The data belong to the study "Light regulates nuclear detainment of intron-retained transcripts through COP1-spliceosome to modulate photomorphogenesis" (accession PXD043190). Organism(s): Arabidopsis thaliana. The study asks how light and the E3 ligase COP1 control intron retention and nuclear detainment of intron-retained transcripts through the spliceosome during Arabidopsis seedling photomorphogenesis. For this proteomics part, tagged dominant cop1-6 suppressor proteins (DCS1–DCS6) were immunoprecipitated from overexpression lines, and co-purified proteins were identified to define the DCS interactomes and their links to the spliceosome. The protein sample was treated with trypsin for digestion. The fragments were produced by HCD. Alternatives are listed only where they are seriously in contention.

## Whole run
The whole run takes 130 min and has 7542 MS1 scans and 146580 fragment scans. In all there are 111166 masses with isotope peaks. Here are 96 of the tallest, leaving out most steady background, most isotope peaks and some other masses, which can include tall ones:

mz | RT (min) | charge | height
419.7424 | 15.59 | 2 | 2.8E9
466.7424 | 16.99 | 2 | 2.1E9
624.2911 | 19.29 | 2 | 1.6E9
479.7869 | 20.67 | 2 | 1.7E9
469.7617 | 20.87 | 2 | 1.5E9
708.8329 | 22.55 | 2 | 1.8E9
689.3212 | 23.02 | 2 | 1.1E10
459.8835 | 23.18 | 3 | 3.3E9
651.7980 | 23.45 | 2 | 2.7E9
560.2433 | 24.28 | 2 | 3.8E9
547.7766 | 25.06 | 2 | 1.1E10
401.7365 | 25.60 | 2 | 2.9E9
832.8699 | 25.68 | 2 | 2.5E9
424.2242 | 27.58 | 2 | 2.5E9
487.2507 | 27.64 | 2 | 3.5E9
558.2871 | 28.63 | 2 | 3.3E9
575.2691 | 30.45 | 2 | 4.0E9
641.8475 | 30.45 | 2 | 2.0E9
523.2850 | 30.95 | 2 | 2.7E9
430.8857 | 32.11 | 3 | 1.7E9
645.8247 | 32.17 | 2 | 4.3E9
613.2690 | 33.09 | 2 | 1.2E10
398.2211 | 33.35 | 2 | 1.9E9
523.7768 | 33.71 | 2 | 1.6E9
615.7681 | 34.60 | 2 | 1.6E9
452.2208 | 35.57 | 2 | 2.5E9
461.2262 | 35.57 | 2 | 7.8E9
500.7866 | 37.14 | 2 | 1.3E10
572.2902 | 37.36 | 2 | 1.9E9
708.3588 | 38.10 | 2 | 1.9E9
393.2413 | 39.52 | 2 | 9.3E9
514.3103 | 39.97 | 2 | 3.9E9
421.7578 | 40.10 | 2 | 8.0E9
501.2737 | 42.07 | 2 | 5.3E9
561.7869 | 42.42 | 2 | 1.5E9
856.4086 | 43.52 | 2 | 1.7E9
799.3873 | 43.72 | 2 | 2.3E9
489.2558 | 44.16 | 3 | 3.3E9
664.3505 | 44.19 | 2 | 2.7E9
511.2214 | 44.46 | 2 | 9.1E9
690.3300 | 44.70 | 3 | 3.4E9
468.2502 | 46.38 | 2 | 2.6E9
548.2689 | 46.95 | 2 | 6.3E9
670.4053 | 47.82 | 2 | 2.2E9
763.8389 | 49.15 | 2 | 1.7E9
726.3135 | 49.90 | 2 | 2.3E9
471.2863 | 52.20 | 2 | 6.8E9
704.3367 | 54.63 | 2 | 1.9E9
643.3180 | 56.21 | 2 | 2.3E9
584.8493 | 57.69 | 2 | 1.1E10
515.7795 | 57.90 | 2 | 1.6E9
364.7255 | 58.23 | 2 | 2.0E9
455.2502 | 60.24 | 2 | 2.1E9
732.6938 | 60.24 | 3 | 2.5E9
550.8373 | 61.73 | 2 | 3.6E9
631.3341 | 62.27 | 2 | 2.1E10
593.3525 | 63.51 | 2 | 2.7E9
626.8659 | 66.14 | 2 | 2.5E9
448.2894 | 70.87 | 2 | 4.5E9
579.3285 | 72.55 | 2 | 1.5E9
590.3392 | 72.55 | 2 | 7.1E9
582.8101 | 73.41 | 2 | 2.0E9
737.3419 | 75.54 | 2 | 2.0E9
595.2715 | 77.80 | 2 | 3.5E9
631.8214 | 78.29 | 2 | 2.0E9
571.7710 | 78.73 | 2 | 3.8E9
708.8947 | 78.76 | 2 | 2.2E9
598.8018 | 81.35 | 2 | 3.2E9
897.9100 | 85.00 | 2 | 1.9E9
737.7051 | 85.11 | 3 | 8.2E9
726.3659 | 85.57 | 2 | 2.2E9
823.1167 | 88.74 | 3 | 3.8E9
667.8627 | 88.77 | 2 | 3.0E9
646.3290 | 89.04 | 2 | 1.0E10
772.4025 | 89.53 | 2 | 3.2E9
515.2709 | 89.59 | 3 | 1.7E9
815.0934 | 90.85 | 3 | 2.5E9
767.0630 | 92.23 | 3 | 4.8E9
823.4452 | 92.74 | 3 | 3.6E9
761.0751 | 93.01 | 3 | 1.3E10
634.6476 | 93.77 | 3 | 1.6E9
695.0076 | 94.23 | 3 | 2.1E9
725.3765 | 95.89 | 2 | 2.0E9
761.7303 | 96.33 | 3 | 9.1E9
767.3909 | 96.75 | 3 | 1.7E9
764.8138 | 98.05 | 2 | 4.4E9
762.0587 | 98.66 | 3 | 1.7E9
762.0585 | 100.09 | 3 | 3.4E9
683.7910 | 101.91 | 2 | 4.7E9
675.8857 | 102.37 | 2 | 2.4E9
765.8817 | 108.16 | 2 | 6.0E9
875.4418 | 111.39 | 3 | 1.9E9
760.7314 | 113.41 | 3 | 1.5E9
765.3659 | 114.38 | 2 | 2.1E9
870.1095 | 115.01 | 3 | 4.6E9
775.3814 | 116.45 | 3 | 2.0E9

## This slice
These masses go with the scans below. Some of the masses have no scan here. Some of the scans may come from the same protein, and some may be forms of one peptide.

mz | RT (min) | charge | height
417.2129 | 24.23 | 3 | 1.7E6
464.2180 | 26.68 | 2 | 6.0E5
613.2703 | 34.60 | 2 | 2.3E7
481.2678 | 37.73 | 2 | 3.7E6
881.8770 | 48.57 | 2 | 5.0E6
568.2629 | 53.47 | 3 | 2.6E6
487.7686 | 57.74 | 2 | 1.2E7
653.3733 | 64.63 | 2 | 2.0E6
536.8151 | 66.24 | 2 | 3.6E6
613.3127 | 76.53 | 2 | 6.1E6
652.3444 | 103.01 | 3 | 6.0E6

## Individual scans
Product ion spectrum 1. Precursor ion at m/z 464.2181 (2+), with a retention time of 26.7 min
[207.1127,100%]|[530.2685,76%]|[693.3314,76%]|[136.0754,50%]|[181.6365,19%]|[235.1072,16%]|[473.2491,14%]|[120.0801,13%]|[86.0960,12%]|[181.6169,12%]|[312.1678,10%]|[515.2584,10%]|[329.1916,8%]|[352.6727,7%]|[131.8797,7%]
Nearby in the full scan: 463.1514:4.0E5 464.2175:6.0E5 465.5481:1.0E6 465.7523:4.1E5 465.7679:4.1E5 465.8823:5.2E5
Ions assigned:
* 120.0801 = F immonium
* 136.0754 = Y immonium
* 207.1127 = a2
* 235.1072 = b2
* 312.1678 = y3-NH3
* 329.1916 = y3
* 473.2491 = y5
* 530.2685 = y6
* 693.3314 = y7
Best hit: SFYGGSPGR
ID confidence: 60%
Other contenders: FSYGSNPR, probability 40%
From: Protein CHUP1, chloroplastic (CHUP1, Q9LI74), if the peptide is right

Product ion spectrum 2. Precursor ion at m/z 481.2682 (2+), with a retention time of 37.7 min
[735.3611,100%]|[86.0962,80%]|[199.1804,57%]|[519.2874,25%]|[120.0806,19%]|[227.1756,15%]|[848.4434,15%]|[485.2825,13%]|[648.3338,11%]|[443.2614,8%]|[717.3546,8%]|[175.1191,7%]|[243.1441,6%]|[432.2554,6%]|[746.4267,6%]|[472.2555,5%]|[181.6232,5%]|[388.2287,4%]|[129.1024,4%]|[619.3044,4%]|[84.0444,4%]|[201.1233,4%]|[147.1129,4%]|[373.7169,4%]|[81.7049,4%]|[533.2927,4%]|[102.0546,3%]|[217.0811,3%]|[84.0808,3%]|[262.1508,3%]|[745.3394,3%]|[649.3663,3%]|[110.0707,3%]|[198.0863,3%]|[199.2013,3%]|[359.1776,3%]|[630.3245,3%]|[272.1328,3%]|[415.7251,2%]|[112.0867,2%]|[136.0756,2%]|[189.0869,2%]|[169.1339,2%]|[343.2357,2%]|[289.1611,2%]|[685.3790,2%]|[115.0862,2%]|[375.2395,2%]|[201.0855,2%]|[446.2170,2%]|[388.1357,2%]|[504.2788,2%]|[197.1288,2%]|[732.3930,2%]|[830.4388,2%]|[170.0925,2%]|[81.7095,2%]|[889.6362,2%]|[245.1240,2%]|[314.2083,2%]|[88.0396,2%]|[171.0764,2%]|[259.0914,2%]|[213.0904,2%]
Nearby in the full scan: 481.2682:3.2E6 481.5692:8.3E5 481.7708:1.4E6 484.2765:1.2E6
Ions assigned:
* 84.0444 = E-H2O immonium
* 86.0962 = L/I immonium
* 102.0546 = E immonium
* 112.0867 = R-NH3 immonium
* 175.1191 = y1
* 189.0869 = int. SE-CO
* 199.1804 = a2
* 201.1233 = int. LS
* 217.0811 = int. SE
* 227.1756 = b2
* 245.1240 = y2-NH3
* 262.1508 = y2
* 314.2083 = b3
* 359.1776 = y7-H2O++
* 375.2395 = y3
* 415.7251 = y8-H2O++
* 432.2554 = y4
* 472.2555 = p-H2O++
* 519.2874 = y5
* 630.3245 = y6-H2O
* 648.3338 = y6
* 717.3546 = y7-H2O
* 735.3611 = y7
* 830.4388 = y8-H2O
* 848.4434 = y8
Best hit: LLSESGLSR
ID confidence: 99%
Other contenders: nothing close
From: UDP-glucose:glycoprotein glucosyltransferase (UGGT, Q0WL80)

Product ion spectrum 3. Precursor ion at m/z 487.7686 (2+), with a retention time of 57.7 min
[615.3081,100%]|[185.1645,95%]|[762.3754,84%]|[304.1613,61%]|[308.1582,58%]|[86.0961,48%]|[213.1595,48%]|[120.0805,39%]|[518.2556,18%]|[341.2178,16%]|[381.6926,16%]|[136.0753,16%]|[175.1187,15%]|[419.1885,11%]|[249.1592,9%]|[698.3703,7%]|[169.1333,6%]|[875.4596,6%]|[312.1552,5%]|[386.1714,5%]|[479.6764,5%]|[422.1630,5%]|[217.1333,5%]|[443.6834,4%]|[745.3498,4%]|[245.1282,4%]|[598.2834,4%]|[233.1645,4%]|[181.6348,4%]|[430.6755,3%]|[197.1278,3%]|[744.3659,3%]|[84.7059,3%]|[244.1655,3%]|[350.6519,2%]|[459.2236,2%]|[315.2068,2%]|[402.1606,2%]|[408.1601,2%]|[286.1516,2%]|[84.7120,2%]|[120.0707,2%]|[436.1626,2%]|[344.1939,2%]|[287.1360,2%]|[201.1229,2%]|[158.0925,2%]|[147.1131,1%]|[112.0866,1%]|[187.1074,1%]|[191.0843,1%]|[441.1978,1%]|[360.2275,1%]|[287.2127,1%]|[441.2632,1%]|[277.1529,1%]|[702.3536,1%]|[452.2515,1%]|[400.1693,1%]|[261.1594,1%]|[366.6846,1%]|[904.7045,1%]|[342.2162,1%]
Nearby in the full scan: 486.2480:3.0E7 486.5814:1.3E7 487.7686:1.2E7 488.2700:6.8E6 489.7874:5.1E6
Ions assigned:
* 86.0961 = L/I immonium
* 112.0866 = R-NH3 immonium
* 120.0805 = F immonium
* 158.0925 = y1-NH3
* 169.1333 = int. PV-CO
* 175.1187 = y1
* 185.1645 = a2
* 197.1278 = int. PV
* 213.1595 = b2
* 217.1333 = int. FP-CO
* 233.1645 = int. IF-CO
* 245.1282 = int. FP
* 261.1594 = int. IF
* 286.1516 = y2-H2O
* 287.1360 = y2-NH3
* 304.1613 = y2
* 308.1582 = y5++
* 312.1552 = int. PVD
* 342.2162 = b3-H2O
* 344.1939 = int. FPV
* 360.2275 = b3
* 381.6926 = y6++
* 402.1606 = y3-NH3
* 419.1885 = y3
* 441.1978 = int. PVDE
* 459.2236 = int. FPVD
* 518.2556 = y4
* 598.2834 = y5-NH3
* 615.3081 = y5
* 744.3659 = y6-H2O
* 745.3498 = y6-NH3
* 762.3754 = y6
* 875.4596 = y7
Best hit: VIFPVDER
ID confidence: 99%
Other contenders: nothing close
From: UDP-glucose:glycoprotein glucosyltransferase (UGGT, Q0WL80)

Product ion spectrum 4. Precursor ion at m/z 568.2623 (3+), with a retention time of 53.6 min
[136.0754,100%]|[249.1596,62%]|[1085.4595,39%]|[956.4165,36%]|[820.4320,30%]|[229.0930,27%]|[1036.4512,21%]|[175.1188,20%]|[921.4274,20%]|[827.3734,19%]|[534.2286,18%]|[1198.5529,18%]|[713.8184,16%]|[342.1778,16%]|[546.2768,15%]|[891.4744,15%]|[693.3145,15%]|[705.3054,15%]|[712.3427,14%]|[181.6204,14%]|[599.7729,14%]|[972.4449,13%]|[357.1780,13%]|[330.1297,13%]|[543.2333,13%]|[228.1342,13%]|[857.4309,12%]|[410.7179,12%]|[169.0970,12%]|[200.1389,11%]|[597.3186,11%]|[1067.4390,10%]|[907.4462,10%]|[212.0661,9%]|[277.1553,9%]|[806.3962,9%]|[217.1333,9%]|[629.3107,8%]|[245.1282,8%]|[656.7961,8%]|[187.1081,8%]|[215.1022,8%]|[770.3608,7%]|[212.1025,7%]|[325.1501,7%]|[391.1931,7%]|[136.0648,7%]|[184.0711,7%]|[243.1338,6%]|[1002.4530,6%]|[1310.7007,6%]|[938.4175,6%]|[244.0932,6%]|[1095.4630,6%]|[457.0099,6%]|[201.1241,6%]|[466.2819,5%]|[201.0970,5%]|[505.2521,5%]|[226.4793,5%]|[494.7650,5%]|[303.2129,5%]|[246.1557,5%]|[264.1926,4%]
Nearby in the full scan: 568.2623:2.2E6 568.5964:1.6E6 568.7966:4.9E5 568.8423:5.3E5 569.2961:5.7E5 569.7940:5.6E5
Ions assigned:
* 136.0754 = Y immonium
* 175.1188 = y1
* 200.1389 = int. LN-CO
* 201.0970 = int. NN-CO
* 228.1342 = int. LN
* 229.0930 = int. NN
* 243.1338 = int. LE
* 249.1596 = a2
* 277.1553 = b2
* 303.2129 = y2
* 342.1778 = int. LNN
* 357.1780 = int. NLE
* 466.2819 = y3
* 534.2286 = y8-H2O++
* 543.2333 = y8++
* 597.3186 = y4
* 599.7729 = y9++
* 656.7961 = y10++
* 705.3054 = y11-NH3++
* 712.3427 = y5
* 713.8184 = y11++
* 770.3608 = y12++
* 827.3734 = y6
* 956.4165 = y7
* 1067.4390 = y8-H2O
* 1085.4595 = y8
* 1198.5529 = y9
Best hit: YLNNLEEDDMYKR
ID confidence: 99%
Other contenders: nothing close
From: UDP-glucose:glycoprotein glucosyltransferase (UGGT, Q0WL80)

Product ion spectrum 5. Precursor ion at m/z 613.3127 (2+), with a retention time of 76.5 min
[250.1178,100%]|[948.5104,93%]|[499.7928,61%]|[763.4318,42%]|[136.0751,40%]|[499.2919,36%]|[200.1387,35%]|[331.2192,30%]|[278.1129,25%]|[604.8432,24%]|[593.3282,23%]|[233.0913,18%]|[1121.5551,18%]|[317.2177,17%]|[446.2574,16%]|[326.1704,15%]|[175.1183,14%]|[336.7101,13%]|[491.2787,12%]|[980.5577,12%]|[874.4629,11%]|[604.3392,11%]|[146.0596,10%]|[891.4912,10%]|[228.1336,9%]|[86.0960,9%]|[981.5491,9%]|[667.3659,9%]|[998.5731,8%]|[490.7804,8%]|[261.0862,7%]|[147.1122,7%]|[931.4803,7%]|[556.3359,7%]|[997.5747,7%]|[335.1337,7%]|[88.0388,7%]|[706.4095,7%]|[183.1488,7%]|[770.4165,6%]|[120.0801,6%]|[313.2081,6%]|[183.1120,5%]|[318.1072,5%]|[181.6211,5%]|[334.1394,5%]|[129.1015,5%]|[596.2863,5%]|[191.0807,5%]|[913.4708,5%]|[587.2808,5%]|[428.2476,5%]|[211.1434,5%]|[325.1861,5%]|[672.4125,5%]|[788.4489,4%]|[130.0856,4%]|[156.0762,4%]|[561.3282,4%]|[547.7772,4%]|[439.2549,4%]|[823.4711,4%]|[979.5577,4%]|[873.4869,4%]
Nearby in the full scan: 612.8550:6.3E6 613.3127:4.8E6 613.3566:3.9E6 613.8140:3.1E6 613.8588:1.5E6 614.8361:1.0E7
Ions assigned:
* 86.0960 = L/I immonium
* 120.0801 = F immonium
* 129.1015 = y1-H2O
* 130.0856 = y1-NH3
* 136.0751 = Y immonium
* 147.1122 = y1
* 250.1178 = a2
* 261.0862 = b2-NH3
* 278.1129 = b2
* 317.2177 = y3
* 318.1072 = b3-NH3
* 334.1394 = int. FEG
* 335.1337 = b3
* 428.2476 = y4-H2O
* 446.2574 = y4
* 547.7772 = y10-NH3++
* 593.3282 = y5
* 706.4095 = y6
* 763.4318 = y7
* 873.4869 = y8-H2O
* 874.4629 = y8-NH3
* 891.4912 = y8
* 931.4803 = y9-NH3
* 948.5104 = y9
Best hit: NYGQGLFEGLK
ID confidence: 99%
Other contenders: nothing close
From: Branched-chain-amino-acid aminotransferase 3, chloroplastic (BCAT3, Q9M401) (or a close relative)

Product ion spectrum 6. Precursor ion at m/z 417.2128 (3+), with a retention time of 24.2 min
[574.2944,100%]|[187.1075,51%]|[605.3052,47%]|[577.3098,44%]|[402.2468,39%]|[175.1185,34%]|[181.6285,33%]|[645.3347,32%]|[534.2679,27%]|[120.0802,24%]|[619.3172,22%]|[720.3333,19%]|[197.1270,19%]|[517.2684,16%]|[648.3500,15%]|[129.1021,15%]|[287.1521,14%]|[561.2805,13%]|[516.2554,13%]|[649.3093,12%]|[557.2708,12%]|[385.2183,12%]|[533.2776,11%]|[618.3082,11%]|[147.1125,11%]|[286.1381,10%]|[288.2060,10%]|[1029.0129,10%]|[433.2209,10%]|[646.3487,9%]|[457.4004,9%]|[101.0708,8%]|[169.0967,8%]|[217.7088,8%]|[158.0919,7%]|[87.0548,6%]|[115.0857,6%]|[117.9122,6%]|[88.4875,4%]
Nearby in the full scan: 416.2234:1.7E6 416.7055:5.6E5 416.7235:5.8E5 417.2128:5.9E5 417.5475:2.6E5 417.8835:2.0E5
Ions assigned:
* 87.0548 = N immonium
* 120.0802 = F immonium
* 158.0919 = y1-NH3
* 175.1185 = y1
* 287.1521 = b2-NH3
* 288.2060 = y2
* 385.2183 = y3-NH3
* 402.2468 = y3
* 433.2209 = b3
* 516.2554 = b4-H2O
* 517.2684 = y4
* 534.2679 = b4
* 557.2708 = y5-NH3
* 574.2944 = y5
* 577.3098 = a5
* 605.3052 = b5
* 645.3347 = y6
Best hit: FRETAAGDNLR
ID confidence: 99%
Other contenders: nothing close
From: UDP-glucose:glycoprotein glucosyltransferase (UGGT, Q0WL80)

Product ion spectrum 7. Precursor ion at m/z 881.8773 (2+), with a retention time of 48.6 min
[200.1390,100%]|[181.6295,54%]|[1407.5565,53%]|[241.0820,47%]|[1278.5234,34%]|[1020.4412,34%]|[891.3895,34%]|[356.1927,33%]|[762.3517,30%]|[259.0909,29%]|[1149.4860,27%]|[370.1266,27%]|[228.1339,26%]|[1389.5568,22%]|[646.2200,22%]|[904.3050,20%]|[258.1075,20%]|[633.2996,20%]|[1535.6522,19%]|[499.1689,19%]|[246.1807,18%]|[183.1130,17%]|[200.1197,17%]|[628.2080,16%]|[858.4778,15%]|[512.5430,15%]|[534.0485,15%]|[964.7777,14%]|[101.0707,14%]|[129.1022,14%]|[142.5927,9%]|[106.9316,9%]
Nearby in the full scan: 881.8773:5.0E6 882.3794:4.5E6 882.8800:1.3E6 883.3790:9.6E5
Ions assigned:
* 101.0707 = Q immonium
* 129.1022 = y1-H2O
* 200.1390 = a2
* 228.1339 = b2
* 241.0820 = int. EE-H2O
* 246.1807 = y2
* 258.1075 = int. QE
* 259.0909 = int. EE
* 356.1927 = b3
* 633.2996 = y5
* 762.3517 = y6
* 891.3895 = y7
* 1020.4412 = y8
* 1149.4860 = y9
* 1278.5234 = y10
* 1389.5568 = y11-H2O
* 1407.5565 = y11
* 1535.6522 = y12
Best hit: NLQEEEEEEEEEVK
ID confidence: 99%
Other contenders: nothing close
From: Protein CHUP1, chloroplastic (CHUP1, Q9LI74)

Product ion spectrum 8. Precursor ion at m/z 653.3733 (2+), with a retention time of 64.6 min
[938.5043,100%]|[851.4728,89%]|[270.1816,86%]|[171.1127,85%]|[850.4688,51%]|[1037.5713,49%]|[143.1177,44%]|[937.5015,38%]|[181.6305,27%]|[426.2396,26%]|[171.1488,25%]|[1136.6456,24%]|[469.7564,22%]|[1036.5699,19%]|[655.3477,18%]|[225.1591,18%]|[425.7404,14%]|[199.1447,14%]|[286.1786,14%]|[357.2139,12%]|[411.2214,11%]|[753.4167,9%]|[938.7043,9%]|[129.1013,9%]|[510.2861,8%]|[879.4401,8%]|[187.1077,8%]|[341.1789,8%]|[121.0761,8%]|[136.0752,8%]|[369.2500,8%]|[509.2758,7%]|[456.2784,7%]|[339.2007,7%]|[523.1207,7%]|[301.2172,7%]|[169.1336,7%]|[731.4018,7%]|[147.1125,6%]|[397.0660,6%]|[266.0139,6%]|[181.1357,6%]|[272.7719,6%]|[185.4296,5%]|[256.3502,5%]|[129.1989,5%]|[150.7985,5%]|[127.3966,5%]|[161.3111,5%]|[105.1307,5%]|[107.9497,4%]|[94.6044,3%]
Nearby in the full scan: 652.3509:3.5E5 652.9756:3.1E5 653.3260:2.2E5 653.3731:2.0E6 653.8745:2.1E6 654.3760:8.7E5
Ions assigned:
* 129.1013 = y1-H2O
* 136.0752 = Y immonium
* 143.1177 = a2
* 147.1125 = y1
* 171.1127 = b2
* 270.1816 = b3
* 286.1786 = int. VVS
* 369.2500 = b4
* 411.2214 = y3
* 425.7404 = y8++
* 456.2784 = b5
* 510.2861 = y4
* 753.4167 = y7
* 850.4688 = y8
* 937.5015 = y9
* 1036.5699 = y10
Best hit: AVVVSPVGSVTYK
ID confidence: 99%
Other contenders: nothing close
From: Branched-chain-amino-acid aminotransferase 3, chloroplastic (BCAT3, Q9M401)

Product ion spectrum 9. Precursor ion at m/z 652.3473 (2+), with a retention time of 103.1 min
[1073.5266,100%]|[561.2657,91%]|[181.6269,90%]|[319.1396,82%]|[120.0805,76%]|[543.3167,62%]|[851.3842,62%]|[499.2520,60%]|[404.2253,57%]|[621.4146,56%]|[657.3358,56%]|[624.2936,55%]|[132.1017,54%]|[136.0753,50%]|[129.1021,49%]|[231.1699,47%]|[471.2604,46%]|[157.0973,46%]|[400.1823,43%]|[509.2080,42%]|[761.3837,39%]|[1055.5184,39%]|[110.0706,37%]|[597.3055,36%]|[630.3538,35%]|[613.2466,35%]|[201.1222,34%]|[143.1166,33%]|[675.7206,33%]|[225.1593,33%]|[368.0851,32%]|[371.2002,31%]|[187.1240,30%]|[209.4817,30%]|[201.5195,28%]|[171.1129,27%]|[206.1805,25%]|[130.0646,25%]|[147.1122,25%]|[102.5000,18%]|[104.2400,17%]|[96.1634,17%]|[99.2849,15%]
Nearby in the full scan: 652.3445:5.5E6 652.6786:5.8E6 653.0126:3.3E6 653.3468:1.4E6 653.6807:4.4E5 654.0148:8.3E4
Ions assigned:
* 120.0805 = F immonium
* 132.1017 = y1
* 231.1699 = y2
* 319.1396 = b3
* 543.3167 = y6
* 561.2657 = b5
* 761.3837 = b7
* 1055.5184 = b11-H2O
* 1073.5266 = b11
Best hit: FGNIEISPSAGVL
ID confidence: 99%
Other contenders: nothing close
From: Branched-chain-amino-acid aminotransferase 3, chloroplastic (BCAT3, Q9M401)

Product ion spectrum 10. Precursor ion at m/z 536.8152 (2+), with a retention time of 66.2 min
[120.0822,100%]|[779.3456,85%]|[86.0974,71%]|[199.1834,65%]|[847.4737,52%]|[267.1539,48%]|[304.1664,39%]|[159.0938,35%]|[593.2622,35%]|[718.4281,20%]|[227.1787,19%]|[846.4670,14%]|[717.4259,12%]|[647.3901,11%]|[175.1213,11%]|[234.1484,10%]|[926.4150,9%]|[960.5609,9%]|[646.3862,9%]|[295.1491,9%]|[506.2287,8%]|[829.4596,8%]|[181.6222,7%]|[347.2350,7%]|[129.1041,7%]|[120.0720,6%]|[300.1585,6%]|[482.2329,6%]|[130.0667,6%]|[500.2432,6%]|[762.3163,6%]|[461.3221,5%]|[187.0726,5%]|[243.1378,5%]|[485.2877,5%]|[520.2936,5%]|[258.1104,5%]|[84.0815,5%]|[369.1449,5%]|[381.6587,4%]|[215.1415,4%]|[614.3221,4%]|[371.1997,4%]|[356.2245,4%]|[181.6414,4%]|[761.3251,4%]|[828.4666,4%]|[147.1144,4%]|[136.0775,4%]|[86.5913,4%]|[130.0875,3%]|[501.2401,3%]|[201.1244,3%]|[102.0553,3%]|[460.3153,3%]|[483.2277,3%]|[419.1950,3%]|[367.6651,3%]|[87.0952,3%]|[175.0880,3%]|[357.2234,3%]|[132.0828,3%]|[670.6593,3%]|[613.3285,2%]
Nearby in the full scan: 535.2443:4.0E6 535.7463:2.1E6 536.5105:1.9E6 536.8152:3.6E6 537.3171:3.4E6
Ions assigned:
* 84.0815 = K-NH3 immonium
* 86.0974 = L/I immonium
* 102.0553 = E immonium
* 129.1041 = y1-H2O
* 130.0875 = y1-NH3
* 147.1144 = y1
* 199.1834 = a2
* 227.1787 = b2
* 234.1484 = y2
* 258.1104 = int. EAG
* 300.1585 = int. GEL
* 347.2350 = y3
* 356.2245 = b3
* 371.1997 = int. LEAG
* 460.3153 = y4
* 613.3285 = b6
* 646.3862 = y6
* 717.4259 = y7
* 828.4666 = y8-H2O
* 846.4670 = y8
Best hit: LLEAGELISK
ID confidence: 95%
Other contenders: nothing close
From: UDP-glucose:glycoprotein glucosyltransferase (UGGT, Q0WL80)

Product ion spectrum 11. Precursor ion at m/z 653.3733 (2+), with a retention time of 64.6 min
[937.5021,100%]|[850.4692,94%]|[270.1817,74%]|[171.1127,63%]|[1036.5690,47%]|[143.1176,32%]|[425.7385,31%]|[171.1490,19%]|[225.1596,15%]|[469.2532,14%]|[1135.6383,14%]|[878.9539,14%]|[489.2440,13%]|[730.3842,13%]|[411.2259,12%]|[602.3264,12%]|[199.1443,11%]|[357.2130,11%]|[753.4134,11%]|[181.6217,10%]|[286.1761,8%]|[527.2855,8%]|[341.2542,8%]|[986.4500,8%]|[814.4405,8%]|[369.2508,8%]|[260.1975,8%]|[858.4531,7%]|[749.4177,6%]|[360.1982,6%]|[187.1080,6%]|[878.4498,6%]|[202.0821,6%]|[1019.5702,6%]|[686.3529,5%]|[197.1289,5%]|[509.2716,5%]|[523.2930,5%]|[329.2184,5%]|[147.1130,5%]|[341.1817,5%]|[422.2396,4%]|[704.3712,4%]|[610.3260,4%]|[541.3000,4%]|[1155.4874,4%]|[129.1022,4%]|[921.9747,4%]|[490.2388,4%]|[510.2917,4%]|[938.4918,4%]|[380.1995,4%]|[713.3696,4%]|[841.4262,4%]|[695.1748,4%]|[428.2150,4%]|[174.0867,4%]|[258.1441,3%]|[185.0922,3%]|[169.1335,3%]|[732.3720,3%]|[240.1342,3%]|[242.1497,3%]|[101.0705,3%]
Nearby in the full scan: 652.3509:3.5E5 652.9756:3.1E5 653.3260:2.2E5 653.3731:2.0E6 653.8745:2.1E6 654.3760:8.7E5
The same precursor as scan 8 and at about the same time. Recurring here: that scan's y1, y3, y4, y7, y8, y8++, y9 and y10.
Ions assigned:
* 129.1022 = y1-H2O
* 143.1176 = a2
* 147.1130 = y1
* 169.1335 = int. PV-CO
* 171.1127 = b2
* 171.1490 = int. VV-CO
* 185.0922 = int. SP
* 187.1080 = int. VS
* 197.1289 = int. PV
* 199.1443 = int. VV
* 270.1817 = b3
* 286.1761 = int. VVS
* 341.1817 = int. SPVG
* 341.2542 = a4
* 369.2508 = b4
* 411.2259 = y3
* 425.7385 = y8++
* 469.2532 = y9++
* 510.2917 = y4
* 541.3000 = int. PVGSVT
* 753.4134 = y7
* 850.4692 = y8
* 937.5021 = y9
* 1036.5690 = y10
* 1135.6383 = y11
Best hit: AVVVSPVGSVTYK
ID confidence: 99%
Other contenders: nothing close
From: Branched-chain-amino-acid aminotransferase 3, chloroplastic (BCAT3, Q9M401)

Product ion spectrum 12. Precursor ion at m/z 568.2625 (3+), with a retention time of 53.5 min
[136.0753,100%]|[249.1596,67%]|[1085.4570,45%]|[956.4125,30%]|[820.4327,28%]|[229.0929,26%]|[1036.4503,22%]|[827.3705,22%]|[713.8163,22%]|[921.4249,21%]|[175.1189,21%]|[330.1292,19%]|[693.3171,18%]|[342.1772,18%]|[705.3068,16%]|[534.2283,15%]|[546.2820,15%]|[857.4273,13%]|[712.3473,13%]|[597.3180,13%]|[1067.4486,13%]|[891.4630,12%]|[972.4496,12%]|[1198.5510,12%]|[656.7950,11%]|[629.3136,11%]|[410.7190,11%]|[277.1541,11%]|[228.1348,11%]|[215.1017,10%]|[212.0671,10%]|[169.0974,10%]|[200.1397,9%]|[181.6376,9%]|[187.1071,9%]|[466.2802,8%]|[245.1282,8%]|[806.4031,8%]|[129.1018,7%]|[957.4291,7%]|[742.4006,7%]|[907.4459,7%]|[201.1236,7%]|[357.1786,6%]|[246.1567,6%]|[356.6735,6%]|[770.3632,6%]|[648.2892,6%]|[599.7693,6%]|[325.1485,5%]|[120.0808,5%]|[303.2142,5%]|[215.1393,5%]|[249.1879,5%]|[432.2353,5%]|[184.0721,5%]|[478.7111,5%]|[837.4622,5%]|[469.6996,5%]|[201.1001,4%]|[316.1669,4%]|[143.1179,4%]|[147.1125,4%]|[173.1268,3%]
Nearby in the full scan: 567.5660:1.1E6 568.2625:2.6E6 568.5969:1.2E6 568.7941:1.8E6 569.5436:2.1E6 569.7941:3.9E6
Same precursor as scan 4 and at about the same time. Recurring here: scan 4's y6, y7, y8, y9, y9++, y10++, y11++ and y12++.
Ions assigned:
* 136.0753 = Y immonium
* 175.1189 = y1
* 200.1397 = int. LN-CO
* 201.1001 = int. NN-CO
* 228.1348 = int. LN
* 229.0929 = int. NN
* 249.1596 = a2
* 277.1541 = b2
* 303.2142 = y2
* 342.1772 = int. LNN
* 356.6735 = y5++
* 357.1786 = int. NLE
* 466.2802 = y3
* 478.7111 = y7++
* 534.2283 = y8-H2O++
* 597.3180 = y4
* 599.7693 = y9++
* 648.2892 = y10-NH3++
* 656.7950 = y10++
* 705.3068 = y11-NH3++
* 712.3473 = y5
* 713.8163 = y11++
* 770.3632 = y12++
* 827.3705 = y6
* 956.4125 = y7
* 1067.4486 = y8-H2O
* 1085.4570 = y8
* 1198.5510 = y9
Best hit: YLNNLEEDDMYKR
ID confidence: 99%
Other contenders: nothing close
From: UDP-glucose:glycoprotein glucosyltransferase (UGGT, Q0WL80)

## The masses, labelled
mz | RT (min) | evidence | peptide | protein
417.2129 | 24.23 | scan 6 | FRETAAGDNLR | UGGT
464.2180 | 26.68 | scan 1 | SFYGGSPGR (uncertain) | CHUP1, if the peptide is right
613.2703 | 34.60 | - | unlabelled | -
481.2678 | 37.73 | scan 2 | LLSESGLSR | UGGT
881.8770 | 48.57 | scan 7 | NLQEEEEEEEEEVK | CHUP1
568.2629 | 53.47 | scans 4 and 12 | YLNNLEEDDMYKR | UGGT
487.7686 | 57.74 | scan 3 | VIFPVDER | UGGT
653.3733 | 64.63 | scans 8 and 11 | AVVVSPVGSVTYK | BCAT3
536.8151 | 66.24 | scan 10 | LLEAGELISK | UGGT
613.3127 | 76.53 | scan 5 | NYGQGLFEGLK | BCAT3 (or a close relative)
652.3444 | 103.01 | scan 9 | FGNIEISPSAGVL | BCAT3

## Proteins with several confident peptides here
- Scans 2, 3, 4, 6, 10 and 12: 5 peptides of UDP-glucose:glycoprotein glucosyltransferase (UGGT, Q0WL80). These scans cover residues 47-56, 461-473, 709-717, 920-927 and 1470-1480 of its 1613 residues.
- Scans 5, 8, 9 and 11: 3 peptides of Branched-chain-amino-acid aminotransferase 3, chloroplastic (BCAT3, Q9M401). These scans cover residues 113-136 and 360-372 of its 413 residues. 1 of the peptides could also come from a close relative.